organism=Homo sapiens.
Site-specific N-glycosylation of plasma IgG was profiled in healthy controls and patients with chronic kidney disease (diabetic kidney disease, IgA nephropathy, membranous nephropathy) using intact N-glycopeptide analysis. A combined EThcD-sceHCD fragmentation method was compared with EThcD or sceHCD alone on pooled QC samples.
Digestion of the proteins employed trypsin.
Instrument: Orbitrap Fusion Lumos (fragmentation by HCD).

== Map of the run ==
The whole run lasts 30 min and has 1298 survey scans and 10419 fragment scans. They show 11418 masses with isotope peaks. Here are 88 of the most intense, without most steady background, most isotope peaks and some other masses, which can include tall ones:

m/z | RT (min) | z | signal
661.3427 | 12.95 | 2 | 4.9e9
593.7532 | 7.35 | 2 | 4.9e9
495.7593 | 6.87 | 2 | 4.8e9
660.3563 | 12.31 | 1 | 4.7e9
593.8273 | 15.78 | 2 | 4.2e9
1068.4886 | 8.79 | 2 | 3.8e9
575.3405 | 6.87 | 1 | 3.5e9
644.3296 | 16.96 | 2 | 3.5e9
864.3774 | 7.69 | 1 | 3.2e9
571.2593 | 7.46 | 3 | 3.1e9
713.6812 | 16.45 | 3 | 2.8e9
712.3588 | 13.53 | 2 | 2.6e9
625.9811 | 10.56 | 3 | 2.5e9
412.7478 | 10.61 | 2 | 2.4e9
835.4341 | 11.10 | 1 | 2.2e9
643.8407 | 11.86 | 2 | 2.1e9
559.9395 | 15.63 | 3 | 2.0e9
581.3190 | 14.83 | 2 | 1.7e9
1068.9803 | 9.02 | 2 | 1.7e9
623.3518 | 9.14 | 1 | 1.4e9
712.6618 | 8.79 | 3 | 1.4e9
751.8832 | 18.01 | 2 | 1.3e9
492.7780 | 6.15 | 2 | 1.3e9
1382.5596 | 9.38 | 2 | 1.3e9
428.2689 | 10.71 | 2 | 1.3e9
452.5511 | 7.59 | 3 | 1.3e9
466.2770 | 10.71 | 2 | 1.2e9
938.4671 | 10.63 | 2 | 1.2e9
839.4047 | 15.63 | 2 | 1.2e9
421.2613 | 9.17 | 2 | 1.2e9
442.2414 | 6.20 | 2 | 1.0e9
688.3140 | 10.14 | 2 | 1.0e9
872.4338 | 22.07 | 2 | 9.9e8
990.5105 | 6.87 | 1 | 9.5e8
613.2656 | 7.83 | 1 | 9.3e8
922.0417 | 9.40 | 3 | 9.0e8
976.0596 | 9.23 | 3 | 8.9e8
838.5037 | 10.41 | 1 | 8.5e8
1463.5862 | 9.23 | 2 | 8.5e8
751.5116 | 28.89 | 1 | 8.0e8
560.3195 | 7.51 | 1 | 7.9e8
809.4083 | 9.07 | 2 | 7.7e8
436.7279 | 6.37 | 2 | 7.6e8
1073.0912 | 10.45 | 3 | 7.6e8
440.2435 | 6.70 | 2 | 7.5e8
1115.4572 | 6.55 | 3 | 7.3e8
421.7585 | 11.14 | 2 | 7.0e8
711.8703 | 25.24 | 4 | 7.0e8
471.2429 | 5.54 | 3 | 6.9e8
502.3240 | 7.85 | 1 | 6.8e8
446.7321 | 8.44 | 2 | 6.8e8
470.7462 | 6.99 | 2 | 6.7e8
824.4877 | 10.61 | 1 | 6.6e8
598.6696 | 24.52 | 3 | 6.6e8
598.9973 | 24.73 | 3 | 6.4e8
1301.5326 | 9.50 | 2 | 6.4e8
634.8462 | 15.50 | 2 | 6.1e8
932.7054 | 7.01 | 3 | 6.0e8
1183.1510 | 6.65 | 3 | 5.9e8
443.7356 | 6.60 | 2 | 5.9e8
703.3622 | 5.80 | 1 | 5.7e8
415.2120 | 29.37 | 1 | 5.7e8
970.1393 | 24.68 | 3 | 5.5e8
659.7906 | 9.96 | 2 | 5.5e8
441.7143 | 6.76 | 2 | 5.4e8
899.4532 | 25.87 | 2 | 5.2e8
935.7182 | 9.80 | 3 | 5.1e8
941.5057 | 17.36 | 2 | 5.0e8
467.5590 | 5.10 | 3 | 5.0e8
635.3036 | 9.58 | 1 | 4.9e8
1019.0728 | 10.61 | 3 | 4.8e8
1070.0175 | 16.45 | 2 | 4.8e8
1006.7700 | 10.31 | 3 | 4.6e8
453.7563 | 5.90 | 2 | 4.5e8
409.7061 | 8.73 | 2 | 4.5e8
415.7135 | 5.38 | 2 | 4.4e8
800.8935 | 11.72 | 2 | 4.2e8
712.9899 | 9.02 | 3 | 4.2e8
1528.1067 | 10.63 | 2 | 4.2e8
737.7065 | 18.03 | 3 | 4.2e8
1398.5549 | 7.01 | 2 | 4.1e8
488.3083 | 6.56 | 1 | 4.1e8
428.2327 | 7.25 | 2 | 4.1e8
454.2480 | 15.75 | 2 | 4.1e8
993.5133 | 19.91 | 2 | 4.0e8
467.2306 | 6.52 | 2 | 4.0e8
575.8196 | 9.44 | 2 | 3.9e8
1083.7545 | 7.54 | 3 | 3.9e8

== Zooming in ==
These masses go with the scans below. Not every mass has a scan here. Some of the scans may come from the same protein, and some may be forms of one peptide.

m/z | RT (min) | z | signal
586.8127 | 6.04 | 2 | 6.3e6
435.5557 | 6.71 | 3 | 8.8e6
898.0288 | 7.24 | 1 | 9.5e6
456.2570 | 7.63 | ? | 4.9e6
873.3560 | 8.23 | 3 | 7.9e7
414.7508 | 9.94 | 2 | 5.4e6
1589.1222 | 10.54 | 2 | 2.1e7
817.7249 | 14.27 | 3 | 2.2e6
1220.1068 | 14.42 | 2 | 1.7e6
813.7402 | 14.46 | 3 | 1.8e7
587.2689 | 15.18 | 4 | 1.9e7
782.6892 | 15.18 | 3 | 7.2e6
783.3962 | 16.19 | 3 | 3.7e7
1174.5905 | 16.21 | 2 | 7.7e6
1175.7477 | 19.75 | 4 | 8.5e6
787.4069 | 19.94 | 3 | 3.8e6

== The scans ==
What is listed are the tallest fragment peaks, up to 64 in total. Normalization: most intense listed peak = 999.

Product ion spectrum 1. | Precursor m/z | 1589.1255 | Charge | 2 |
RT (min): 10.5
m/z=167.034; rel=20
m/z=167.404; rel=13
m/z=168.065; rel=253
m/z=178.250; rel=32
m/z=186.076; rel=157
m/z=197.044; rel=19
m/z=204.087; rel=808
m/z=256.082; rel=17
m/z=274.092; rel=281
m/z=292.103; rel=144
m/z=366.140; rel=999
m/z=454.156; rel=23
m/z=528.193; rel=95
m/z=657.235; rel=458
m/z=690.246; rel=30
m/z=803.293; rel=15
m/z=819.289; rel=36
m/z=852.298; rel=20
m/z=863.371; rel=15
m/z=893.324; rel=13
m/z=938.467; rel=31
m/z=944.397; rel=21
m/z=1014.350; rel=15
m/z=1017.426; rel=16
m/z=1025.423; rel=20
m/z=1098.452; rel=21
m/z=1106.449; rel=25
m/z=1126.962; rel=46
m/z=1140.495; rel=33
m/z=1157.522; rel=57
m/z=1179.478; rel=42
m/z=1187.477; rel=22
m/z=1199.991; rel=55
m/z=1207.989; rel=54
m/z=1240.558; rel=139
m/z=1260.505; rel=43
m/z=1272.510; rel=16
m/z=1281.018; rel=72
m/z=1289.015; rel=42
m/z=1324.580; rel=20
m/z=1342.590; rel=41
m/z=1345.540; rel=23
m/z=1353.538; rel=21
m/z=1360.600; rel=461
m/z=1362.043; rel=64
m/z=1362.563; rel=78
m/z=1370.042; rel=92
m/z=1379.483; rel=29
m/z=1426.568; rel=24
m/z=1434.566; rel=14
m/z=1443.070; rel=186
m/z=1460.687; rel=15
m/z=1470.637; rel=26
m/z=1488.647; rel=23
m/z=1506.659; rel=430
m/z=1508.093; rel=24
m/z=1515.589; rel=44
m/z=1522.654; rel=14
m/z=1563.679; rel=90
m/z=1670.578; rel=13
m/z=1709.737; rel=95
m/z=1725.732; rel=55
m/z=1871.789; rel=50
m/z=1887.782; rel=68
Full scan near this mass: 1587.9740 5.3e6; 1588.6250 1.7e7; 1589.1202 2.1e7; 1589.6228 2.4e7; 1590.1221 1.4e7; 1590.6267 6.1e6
What each peak is: no ion series assigned
Leading candidate: no peptide assigned

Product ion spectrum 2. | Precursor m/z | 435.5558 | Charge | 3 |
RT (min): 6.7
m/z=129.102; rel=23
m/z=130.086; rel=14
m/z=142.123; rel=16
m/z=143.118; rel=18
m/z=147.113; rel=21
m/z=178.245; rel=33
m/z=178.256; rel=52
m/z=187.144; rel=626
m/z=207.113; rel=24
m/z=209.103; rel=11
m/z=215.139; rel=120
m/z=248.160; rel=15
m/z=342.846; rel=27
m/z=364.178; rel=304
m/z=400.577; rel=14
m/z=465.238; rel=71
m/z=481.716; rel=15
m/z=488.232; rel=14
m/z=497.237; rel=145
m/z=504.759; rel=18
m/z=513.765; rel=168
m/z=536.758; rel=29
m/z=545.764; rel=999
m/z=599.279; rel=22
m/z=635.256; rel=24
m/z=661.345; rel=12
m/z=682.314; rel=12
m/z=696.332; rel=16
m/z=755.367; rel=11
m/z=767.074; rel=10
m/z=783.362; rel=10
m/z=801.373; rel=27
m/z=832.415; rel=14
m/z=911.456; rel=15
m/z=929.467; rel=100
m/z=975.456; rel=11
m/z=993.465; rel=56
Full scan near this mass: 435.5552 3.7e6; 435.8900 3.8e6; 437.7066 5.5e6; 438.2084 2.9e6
What each peak is: 147.113 is y1, 248.160 is y2, 993.465 is y8, 497.237 is y8++, 545.764 is y9++, 364.178 is y9+++, 215.139 is b2, 129.102 is y1-H2O, 130.086 is y1-NH3, 832.415 is y7-CH4SO, 929.467 is y8-CH4SO, 975.456 is y8-H2O, 465.238 is y8-CH4SO++, 488.232 is y8-H2O++, 513.765 is y9-CH4SO++, 536.758 is y9-H2O++, 187.144 is a2, 599.279 is PSREE internal, 696.332 is PPSREE internal
Leading candidate: TLPPSREEM[Oxidation]TK
P(correct): 70%
Other possibilities: TLPP[Oxidation]SREEMTK (prob. 10%)
The fragments leave the site open.
Protein: Immunoglobulin heavy constant gamma 2 (IGHG2, P01859) (or a close relative), if the peptide is right

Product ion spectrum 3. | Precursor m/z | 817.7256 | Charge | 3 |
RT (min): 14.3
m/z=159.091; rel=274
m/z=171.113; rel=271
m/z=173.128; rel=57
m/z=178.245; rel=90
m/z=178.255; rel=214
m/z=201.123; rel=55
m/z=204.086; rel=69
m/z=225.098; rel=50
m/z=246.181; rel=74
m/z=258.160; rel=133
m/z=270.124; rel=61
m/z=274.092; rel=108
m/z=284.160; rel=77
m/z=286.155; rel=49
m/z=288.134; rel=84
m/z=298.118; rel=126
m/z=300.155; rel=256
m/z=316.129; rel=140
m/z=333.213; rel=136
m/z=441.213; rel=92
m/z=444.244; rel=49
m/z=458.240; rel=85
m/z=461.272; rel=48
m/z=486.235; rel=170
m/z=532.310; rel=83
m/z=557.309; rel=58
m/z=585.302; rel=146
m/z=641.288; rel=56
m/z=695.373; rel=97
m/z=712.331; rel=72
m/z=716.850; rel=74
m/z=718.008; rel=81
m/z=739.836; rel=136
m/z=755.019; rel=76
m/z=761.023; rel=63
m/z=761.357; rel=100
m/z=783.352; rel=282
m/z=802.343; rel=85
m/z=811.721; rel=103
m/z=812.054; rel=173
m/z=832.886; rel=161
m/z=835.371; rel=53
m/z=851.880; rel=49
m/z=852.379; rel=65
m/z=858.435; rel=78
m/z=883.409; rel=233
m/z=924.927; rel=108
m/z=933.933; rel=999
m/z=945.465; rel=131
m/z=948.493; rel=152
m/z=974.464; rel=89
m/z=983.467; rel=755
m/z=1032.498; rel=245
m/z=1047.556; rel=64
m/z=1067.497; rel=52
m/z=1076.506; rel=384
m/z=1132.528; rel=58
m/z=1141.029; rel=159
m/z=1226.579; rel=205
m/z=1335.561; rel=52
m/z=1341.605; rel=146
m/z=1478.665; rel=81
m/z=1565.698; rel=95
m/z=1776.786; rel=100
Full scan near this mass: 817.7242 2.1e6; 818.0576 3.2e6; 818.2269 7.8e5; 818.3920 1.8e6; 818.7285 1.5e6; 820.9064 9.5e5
What each peak is: 246.181 is y2, 333.213 is y3, 933.933 is y17++, 983.467 is y18++, 1076.506 is y19++, 718.008 is y19+++, 1141.029 is y20++, 761.023 is y20+++, 171.113 is b2, 300.155 is b3, 486.235 is b4, 585.302 is b5, 924.927 is y17-H2O++, 974.464 is y18-H2O++, 1132.528 is y20-NH3++, 458.240 is a4, 557.309 is a5, 811.721 is precursor-H2O+++, 812.054 is precursor-NH3+++, 258.160 is WV-CO internal, 286.155 is WV internal, 288.134 is EW-CO internal, 298.118 is EW-H2O internal, 316.129 is EW internal, 159.091 is imm(W), 761.357 is y20+++ 13C
Leading candidate: GLEWVSGVSW[Oxidation]NGSRTHYADSVK
P(correct): 30%
Protein: Probable non-functional immunoglobulin heavy variable 3-35 (IGHV3-35, A0A0C4DH35), if the peptide is right

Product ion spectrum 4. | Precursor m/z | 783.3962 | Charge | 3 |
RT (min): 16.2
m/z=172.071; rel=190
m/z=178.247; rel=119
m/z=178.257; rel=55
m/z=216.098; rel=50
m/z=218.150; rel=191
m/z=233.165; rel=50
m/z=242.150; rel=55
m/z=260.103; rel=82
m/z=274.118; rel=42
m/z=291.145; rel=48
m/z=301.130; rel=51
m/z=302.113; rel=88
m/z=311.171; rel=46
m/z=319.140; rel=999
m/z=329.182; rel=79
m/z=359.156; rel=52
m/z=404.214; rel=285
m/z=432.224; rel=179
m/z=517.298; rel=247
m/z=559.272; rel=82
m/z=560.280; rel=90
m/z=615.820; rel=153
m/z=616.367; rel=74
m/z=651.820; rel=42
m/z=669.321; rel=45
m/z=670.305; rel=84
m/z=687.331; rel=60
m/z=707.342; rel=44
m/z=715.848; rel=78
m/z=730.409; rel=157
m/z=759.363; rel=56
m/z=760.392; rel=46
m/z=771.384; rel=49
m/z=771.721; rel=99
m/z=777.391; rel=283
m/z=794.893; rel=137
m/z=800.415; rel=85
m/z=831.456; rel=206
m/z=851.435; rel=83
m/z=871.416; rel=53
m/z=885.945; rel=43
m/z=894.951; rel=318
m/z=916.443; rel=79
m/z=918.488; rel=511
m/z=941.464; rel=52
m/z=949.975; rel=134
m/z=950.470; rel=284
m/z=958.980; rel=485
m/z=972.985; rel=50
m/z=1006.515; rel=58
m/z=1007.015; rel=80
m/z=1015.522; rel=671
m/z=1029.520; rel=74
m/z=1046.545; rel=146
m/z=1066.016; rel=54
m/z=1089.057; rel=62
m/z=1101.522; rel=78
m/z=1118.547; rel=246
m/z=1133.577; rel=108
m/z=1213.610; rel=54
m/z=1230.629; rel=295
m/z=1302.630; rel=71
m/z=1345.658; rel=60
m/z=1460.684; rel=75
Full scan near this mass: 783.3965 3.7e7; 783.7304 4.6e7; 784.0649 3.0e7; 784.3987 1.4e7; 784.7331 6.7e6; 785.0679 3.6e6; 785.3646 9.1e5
What each peak is: 218.150 is y2, 404.214 is y4, 517.298 is y5, 616.367 is y6, 730.409 is y7, 831.456 is y8, 918.488 is y9, 1046.545 is y10, 1133.577 is y11, 1230.629 is y12, 615.820 is y12++, 1345.658 is y13, 1460.684 is y14, 794.893 is y15++, 851.435 is y16++, 894.951 is y17++, 958.980 is y18++, 1015.522 is y19++, 1089.057 is y20++, 172.071 is b2, 319.140 is b3, 432.224 is b4, 560.280 is b5, 760.392 is b7, 1118.547 is b10, 1302.630 is b12, 651.820 is b12++, 715.848 is b13++, 759.363 is b14++, 916.443 is b17++, 972.985 is b18++, 1066.016 is b20++, 329.182 is y3-H2O, 1029.520 is y10-NH3, 1213.610 is y12-NH3, 885.945 is y17-H2O++, 949.975 is y18-H2O++, 950.470 is y18-NH3++, 1006.515 is y19-H2O++, 1007.015 is y19-NH3++, 301.130 is b3-H2O, 302.113 is b3-NH3, 291.145 is a3, 777.391 is precursor-H2O+++, 216.098 is QS internal, 242.150 is IQ internal, 359.156 is KDD internal
Leading candidate: NGFIQSLKDDPSQSTNVLGEAK
P(correct): 99%
Protein: Immunoglobulin G-binding protein A (spa, P38507, Staphylococcus aureus), a common contaminant

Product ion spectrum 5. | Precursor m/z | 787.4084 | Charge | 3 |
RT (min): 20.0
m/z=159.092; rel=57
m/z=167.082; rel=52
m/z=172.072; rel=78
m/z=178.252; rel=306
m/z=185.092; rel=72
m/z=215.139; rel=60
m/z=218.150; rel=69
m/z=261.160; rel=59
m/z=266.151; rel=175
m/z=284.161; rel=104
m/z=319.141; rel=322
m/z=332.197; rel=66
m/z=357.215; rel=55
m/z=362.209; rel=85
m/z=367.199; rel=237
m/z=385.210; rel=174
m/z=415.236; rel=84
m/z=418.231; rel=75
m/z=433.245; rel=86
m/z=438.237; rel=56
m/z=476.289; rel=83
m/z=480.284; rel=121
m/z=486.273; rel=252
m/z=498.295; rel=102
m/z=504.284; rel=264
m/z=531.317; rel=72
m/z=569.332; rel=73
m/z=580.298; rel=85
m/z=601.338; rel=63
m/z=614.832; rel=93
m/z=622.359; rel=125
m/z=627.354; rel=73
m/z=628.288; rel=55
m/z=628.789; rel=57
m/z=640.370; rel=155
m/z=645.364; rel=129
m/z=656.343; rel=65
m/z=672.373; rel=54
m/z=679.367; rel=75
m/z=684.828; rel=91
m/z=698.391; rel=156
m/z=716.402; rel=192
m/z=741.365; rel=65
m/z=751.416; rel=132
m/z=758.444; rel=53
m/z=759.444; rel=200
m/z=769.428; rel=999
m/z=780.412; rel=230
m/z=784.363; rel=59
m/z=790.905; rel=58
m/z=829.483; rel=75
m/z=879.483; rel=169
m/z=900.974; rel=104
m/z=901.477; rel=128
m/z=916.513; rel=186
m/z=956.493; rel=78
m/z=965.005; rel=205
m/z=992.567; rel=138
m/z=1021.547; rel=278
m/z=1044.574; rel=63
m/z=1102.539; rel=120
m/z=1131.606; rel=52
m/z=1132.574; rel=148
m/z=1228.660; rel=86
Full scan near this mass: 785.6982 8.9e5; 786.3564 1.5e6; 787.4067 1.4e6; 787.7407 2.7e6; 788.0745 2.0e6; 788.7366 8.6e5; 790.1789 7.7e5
What each peak is: 218.150 is y2, 418.231 is y4, 531.317 is y5, 758.444 is y7, 829.483 is y8, 916.513 is y9, 1044.574 is y10, 1131.606 is y11, 1228.660 is y12, 614.832 is y12++, 900.974 is y17++, 965.005 is y18++, 1021.547 is y19++, 172.072 is b2, 319.141 is b3, 1132.574 is b10, 956.493 is y18-NH3++, 357.215 is LKD internal, 385.210 is LAEA internal, 901.477 is y17++ 13C
Leading candidate: NGFIQSLKDD[Methyl]PSQSANLLAEAK
P(correct): 40%
Other possibilities: NGFIQSLKD[Methyl]DPSQSANLLAEAK (prob. 35%); NGFIQSLK[Methyl]DDPSQSANLLAEAK (prob. 10%)
The fragments leave the site open.
Protein: Immunoglobulin G-binding protein A (spa, P38507, Staphylococcus aureus), a common contaminant

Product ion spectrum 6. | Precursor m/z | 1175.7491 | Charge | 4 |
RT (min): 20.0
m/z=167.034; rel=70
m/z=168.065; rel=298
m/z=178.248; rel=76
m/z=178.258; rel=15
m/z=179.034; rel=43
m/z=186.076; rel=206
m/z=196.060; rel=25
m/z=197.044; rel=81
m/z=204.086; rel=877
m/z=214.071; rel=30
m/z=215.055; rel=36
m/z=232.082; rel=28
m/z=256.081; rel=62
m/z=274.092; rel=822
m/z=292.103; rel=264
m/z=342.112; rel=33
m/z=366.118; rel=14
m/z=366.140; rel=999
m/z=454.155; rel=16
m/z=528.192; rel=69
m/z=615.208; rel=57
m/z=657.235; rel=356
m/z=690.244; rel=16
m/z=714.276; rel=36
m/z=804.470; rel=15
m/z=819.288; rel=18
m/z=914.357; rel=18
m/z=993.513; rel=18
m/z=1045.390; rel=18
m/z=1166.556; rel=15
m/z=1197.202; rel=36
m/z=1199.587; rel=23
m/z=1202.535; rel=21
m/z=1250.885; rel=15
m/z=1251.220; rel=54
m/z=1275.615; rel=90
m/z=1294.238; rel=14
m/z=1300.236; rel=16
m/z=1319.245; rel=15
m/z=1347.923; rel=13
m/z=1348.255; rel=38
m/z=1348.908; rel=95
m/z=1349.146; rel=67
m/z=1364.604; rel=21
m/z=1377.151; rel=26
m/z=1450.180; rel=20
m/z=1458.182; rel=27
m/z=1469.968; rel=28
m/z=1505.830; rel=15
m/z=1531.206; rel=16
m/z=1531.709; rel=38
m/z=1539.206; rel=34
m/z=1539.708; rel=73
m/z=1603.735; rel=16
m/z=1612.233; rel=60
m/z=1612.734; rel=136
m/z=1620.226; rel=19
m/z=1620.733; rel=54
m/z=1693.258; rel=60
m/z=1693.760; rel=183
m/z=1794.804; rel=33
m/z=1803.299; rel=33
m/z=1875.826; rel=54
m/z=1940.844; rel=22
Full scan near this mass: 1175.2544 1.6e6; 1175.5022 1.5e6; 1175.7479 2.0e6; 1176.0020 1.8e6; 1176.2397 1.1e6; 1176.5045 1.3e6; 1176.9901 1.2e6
What each peak is: 342.112 is y2, 615.208 is y5, 714.276 is y6, 914.357 is y8, 1045.390 is y9, 804.470 is b8, 168.065 is HexNAc-2H2O, 186.076 is HexNAc-H2O, 204.086 is HexNAc, 366.140 is HexHexNAc, 528.192 is Hex2HexNAc, 1275.615 is Y1++, 1377.151 is Y2++, 1458.182 is Y3++, 1539.206 is Y4++, 1620.226 is Y5++, 1539.708 is Y4++ 13C, 1620.733 is Y5++ 13C
Leading candidate: LAGKPTHVNVSVVMAEVDGTC[Carbamidomethyl]Y plus an N-glycan near 2353 Da; its composition is open
P(correct): 90%
Protein: Isoform 1 of Immunoglobulin heavy constant alpha 1 (IGHA1, P01876-1)

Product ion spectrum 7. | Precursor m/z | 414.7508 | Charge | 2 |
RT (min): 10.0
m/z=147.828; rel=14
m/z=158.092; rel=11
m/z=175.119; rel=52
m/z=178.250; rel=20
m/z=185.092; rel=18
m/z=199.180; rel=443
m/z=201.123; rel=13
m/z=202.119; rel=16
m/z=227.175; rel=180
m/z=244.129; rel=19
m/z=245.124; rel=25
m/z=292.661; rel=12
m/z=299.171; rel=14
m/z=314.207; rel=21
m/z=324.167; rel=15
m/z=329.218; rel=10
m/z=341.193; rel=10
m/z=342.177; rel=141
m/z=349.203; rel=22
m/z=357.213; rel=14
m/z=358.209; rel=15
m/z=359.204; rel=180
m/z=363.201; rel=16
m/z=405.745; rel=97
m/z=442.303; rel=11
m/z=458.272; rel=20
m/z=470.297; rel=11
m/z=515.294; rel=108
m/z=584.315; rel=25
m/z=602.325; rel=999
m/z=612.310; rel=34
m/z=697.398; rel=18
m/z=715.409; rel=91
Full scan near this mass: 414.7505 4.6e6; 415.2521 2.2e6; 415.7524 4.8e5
What each peak is: 175.119 is y1, 359.204 is y3, 715.409 is y6, 358.209 is y6++, 470.297 is b4, 158.092 is y1-NH3, 245.124 is y2-NH3, 341.193 is y3-H2O, 342.177 is y3-NH3, 697.398 is y6-H2O, 349.203 is y6-H2O++, 314.207 is a3, 442.303 is a4, 405.745 is precursor-H2O++, 357.213 is VEK internal
Leading candidate: LVEKPSR
P(correct): 25%
Other possibilities: KDLLPSR (prob. 20%); LLKDSPR (prob. 10%)
More than one sequence is compatible with the scan.

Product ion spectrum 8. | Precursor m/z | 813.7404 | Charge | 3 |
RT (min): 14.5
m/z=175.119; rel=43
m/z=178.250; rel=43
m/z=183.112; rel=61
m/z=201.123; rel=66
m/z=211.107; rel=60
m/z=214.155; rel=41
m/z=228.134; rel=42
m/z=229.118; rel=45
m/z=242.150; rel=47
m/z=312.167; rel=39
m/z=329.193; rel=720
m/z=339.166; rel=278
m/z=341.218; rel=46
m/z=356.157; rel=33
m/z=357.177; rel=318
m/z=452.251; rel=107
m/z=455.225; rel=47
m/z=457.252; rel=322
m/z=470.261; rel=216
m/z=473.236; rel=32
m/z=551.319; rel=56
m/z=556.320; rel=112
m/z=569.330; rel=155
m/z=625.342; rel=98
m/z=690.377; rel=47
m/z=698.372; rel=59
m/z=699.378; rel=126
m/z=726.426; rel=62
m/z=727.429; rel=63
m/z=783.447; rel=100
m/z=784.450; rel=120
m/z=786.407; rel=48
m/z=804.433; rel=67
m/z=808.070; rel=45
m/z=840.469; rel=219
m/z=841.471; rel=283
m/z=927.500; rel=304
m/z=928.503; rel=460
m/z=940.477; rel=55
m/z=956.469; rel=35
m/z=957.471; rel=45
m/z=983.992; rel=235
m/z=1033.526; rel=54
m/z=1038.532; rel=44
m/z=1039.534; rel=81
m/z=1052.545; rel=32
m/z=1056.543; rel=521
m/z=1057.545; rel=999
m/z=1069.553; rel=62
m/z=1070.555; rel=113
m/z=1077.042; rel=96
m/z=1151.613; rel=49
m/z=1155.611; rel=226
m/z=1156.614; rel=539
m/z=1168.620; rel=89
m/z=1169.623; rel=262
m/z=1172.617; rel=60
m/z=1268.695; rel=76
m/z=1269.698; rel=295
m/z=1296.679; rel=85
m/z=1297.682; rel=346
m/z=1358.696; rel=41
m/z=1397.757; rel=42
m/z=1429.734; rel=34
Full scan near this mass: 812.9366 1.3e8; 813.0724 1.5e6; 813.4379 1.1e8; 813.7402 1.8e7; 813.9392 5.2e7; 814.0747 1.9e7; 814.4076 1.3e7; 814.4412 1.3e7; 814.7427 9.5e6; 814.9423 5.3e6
What each peak is: 175.119 is y1, 625.342 is y6, 1172.617 is y10, 1358.696 is y11, 1429.734 is y12, 940.477 is y16++, 983.992 is y17++, 1033.526 is y18++, 1077.042 is y19++, 473.236 is b5, 956.469 is b17++, 356.157 is b4-H2O, 455.225 is b5-H2O, 808.070 is precursor-NH3+++
Leading candidate: ASQSVSSSYLAWYQQKPGQAPR
P(correct): 90%
Protein: Immunoglobulin kappa variable 3-20 (IGKV3-20, P01619)

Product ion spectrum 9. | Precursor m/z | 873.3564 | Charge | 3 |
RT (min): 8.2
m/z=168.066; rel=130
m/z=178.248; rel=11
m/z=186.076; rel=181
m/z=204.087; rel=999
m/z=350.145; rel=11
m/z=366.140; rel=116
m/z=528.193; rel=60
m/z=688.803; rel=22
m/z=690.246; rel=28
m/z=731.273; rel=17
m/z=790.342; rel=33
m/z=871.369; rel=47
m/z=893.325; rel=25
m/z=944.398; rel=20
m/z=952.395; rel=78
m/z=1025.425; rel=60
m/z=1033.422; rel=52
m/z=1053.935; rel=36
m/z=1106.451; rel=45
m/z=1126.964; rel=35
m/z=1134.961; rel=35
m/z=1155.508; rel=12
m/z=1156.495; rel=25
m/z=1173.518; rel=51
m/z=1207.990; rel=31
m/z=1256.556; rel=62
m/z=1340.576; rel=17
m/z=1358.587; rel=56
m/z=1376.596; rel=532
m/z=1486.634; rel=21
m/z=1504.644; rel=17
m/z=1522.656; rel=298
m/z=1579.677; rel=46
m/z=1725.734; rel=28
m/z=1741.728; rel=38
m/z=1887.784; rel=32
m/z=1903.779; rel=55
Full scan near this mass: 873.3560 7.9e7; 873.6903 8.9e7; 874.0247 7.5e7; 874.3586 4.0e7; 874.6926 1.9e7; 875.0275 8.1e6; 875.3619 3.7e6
What each peak is: no ion series assigned
Leading candidate: no reliable match

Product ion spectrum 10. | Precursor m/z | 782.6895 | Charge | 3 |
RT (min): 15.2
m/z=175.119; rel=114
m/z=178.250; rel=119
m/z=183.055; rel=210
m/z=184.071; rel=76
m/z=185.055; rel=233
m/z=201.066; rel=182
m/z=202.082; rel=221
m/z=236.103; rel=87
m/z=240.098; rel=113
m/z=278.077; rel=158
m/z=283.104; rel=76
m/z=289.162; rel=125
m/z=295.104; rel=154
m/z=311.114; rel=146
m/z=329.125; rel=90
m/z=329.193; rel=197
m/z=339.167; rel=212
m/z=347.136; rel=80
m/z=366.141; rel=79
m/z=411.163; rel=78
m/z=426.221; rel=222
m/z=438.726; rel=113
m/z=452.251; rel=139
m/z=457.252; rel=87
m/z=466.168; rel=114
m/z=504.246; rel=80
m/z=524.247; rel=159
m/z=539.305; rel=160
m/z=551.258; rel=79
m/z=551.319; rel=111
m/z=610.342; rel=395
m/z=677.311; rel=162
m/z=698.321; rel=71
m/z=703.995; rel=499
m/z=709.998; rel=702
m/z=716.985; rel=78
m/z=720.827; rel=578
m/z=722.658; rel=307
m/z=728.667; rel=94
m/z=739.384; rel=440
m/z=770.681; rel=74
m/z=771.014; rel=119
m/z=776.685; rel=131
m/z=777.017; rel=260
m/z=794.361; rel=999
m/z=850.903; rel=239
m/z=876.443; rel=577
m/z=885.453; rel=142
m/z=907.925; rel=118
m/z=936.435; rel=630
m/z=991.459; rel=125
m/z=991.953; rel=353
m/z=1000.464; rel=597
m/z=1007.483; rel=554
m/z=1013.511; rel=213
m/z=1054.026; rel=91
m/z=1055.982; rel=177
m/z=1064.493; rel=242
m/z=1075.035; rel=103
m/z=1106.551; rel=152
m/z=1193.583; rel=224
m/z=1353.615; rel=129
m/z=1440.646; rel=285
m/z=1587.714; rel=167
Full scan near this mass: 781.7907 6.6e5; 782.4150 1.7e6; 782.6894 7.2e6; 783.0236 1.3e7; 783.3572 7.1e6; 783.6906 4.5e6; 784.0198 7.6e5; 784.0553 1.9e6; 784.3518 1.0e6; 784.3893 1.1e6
What each peak is: 175.119 is y1, 289.162 is y2, 426.221 is y3, 539.305 is y4, 610.342 is y5, 739.384 is y6, 876.443 is y7, 438.726 is y7++, 1007.483 is y8, 504.246 is y8++, 1106.551 is y9, 1193.583 is y10, 1353.615 is y11, 677.311 is y11++, 1440.646 is y12, 720.827 is y12++, 1587.714 is y13, 794.361 is y13++, 850.903 is y14++, 907.925 is y15++, 936.435 is y16++, 1000.464 is y17++, 1064.493 is y18++, 709.998 is y18+++, 347.136 is b2, 991.459 is y17-H2O++, 991.953 is y17-NH3++, 1055.982 is y18-NH3++, 329.125 is b2-H2O, 776.685 is precursor-H2O+++, 777.017 is precursor-NH3+++
Leading candidate: W[Dioxidation]QQGNIFSC[Carbamidomethyl]SVMHEALHNR
P(correct): 90%
Protein: Immunoglobulin heavy constant gamma 3 (IGHG3, P01860)

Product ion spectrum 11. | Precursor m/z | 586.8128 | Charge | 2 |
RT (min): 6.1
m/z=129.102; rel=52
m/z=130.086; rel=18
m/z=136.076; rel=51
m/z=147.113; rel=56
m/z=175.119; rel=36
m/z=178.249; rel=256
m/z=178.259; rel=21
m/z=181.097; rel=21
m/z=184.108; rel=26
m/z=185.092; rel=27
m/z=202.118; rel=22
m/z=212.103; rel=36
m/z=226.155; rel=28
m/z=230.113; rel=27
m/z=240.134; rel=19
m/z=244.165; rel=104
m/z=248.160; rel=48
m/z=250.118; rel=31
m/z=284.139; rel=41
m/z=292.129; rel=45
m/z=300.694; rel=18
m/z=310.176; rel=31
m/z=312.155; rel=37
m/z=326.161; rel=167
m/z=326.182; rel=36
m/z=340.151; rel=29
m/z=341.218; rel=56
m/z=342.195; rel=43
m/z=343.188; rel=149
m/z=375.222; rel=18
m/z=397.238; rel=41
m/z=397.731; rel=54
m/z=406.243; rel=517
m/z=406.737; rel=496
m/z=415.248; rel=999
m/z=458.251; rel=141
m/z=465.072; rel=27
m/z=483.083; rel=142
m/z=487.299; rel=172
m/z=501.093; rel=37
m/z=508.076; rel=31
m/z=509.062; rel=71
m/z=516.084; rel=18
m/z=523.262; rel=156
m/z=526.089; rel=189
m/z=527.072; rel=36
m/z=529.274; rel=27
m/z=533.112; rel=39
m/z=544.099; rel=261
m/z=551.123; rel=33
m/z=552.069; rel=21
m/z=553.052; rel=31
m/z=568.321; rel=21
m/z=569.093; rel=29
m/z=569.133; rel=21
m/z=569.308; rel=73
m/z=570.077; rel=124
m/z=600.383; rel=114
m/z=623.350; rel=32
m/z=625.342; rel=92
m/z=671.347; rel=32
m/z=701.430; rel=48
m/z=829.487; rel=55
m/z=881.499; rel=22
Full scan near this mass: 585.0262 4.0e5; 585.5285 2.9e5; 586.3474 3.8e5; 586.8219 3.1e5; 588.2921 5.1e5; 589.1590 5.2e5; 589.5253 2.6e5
What each peak is: no ion series assigned
Leading candidate: no reliable match

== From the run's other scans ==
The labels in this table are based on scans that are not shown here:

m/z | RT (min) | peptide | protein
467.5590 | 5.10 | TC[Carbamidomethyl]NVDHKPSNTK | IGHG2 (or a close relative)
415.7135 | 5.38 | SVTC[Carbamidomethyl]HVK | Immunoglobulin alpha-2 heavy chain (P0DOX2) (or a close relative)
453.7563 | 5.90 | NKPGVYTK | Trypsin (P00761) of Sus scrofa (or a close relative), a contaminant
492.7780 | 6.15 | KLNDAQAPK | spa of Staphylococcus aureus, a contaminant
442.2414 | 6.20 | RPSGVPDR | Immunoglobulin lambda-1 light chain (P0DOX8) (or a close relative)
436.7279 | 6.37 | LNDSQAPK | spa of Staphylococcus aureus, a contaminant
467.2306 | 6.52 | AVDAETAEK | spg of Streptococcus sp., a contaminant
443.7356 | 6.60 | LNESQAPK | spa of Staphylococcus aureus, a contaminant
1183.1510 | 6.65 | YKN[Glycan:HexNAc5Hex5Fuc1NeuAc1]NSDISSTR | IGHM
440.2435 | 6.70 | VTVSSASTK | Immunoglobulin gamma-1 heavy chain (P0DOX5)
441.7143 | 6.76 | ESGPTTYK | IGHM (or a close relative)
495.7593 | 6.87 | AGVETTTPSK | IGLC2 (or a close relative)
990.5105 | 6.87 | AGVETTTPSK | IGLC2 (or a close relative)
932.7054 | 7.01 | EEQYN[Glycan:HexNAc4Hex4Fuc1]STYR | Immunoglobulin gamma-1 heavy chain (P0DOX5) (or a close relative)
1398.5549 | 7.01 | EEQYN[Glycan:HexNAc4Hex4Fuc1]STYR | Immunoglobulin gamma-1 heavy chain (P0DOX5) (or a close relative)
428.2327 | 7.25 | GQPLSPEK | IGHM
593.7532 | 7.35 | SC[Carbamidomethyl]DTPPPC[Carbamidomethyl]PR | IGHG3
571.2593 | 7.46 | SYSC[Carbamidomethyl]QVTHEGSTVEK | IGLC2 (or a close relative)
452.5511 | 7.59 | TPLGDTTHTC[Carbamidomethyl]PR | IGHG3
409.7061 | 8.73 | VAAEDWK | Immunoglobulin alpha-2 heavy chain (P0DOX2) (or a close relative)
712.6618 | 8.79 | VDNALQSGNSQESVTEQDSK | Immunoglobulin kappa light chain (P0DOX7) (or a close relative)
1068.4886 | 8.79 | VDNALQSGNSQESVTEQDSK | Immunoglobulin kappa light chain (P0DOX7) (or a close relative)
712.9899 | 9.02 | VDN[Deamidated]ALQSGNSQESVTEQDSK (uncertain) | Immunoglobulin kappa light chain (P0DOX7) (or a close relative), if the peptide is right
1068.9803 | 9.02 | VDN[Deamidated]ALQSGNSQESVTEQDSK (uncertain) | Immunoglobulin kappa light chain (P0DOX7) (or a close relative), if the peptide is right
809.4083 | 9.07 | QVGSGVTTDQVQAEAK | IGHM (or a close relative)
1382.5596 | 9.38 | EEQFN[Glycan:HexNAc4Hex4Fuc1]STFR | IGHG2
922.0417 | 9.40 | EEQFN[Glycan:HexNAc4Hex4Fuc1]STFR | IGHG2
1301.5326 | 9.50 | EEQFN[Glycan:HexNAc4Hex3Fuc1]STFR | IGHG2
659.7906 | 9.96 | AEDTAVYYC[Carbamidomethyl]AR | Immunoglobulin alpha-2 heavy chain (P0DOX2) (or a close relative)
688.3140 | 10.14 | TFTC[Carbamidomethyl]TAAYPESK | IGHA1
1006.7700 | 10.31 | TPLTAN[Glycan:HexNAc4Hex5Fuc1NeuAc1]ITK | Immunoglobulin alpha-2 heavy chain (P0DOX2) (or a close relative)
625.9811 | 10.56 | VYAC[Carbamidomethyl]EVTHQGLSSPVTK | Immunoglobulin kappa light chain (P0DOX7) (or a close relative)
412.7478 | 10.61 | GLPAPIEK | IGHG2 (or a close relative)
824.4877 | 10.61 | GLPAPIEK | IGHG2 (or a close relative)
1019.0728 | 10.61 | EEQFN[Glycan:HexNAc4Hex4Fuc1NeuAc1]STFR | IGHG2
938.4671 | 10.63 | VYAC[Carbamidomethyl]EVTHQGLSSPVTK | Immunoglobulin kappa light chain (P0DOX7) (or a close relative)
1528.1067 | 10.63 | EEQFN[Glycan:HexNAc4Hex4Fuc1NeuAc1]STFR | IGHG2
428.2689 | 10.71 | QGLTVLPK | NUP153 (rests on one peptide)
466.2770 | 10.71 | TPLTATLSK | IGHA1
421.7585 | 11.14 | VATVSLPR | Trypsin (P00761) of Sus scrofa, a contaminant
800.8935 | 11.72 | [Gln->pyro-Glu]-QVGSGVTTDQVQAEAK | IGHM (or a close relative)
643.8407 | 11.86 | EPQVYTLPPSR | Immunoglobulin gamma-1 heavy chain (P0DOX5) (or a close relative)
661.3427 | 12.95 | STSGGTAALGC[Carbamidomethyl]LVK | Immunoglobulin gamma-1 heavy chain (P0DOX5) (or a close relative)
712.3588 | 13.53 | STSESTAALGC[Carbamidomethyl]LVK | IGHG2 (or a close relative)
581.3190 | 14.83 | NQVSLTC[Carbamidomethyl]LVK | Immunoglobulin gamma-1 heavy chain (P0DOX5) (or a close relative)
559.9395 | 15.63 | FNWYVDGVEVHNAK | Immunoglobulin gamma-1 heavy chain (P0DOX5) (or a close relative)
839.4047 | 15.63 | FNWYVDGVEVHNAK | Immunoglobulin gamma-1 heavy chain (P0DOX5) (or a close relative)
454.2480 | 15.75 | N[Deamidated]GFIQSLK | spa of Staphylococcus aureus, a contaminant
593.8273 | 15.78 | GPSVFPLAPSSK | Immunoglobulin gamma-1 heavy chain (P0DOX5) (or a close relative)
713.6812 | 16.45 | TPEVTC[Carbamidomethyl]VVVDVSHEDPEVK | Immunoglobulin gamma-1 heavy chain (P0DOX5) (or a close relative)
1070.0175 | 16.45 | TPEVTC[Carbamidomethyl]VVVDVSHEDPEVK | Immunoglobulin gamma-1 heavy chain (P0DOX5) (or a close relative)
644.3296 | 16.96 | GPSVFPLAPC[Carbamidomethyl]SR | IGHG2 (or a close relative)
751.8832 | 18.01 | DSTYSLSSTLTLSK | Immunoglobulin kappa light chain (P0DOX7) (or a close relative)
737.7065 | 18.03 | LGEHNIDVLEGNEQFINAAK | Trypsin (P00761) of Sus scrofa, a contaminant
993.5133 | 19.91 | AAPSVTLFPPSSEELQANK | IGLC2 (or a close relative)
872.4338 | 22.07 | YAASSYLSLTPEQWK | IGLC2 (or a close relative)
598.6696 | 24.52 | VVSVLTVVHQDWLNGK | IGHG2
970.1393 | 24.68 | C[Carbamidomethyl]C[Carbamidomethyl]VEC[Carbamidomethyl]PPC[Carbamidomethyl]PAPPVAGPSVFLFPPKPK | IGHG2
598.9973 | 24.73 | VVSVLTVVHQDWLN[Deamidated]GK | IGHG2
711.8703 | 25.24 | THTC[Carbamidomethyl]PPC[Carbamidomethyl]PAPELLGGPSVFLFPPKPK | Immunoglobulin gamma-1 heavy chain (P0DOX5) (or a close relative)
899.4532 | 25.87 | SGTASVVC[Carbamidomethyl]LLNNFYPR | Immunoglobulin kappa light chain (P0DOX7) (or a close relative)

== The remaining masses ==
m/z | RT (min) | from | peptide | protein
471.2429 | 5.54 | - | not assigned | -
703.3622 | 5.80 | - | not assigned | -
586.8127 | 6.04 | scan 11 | not assigned | -
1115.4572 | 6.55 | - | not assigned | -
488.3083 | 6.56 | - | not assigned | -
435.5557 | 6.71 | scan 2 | TLPPSREEM[Oxidation]TK (uncertain) | IGHG2 (or a close relative), if the peptide is right
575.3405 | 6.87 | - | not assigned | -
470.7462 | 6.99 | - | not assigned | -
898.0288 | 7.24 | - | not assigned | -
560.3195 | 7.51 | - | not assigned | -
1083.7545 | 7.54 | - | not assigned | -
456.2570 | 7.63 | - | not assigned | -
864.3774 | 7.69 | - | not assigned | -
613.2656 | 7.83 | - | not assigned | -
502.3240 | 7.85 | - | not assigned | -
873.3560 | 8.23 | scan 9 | not assigned | -
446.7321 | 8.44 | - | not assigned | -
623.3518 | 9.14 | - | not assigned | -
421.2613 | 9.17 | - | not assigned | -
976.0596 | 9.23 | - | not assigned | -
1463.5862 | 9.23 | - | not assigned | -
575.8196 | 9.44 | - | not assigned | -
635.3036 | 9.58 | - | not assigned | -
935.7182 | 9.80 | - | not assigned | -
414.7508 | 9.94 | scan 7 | LVEKPSR (only a guess) | -
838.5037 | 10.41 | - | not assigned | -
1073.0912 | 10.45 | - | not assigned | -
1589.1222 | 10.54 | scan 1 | not assigned | -
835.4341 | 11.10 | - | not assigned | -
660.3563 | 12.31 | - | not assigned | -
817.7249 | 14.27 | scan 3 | GLEWVSGVSW[Oxidation]NGSRTHYADSVK (only a guess) | IGHV3-35, if the peptide is right
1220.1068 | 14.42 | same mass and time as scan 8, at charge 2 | ASQSVSSSYLAWYQQKPGQAPR | IGKV3-20
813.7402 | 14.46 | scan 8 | ASQSVSSSYLAWYQQKPGQAPR | IGKV3-20
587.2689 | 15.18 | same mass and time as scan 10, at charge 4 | W[Dioxidation]QQGNIFSC[Carbamidomethyl]SVMHEALHNR | IGHG3
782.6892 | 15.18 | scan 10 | W[Dioxidation]QQGNIFSC[Carbamidomethyl]SVMHEALHNR | IGHG3
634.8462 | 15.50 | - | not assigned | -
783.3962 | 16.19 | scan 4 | NGFIQSLKDDPSQSTNVLGEAK | spa of Staphylococcus aureus, a contaminant
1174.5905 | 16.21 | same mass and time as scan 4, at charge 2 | NGFIQSLKDDPSQSTNVLGEAK | spa of Staphylococcus aureus, a contaminant
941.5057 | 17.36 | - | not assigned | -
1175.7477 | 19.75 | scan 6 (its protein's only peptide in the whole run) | LAGKPTHVNVSVVMAEVDGTC[Carbamidomethyl]Y carrying about 2353 Da of N-glycan of unsettled composition | IGHA1 (rests on one peptide)
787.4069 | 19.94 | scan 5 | NGFIQSLKDD[Methyl]PSQSANLLAEAK (site uncertain) | spa of Staphylococcus aureus, a contaminant
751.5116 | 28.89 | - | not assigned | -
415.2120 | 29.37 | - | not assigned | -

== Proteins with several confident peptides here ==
- Scans 4 and 5: 2 peptides of Immunoglobulin G-binding protein A (spa, P38507, Staphylococcus aureus), a common contaminant. These scans cover residues 123-144 and 181-202 of its 508 residues.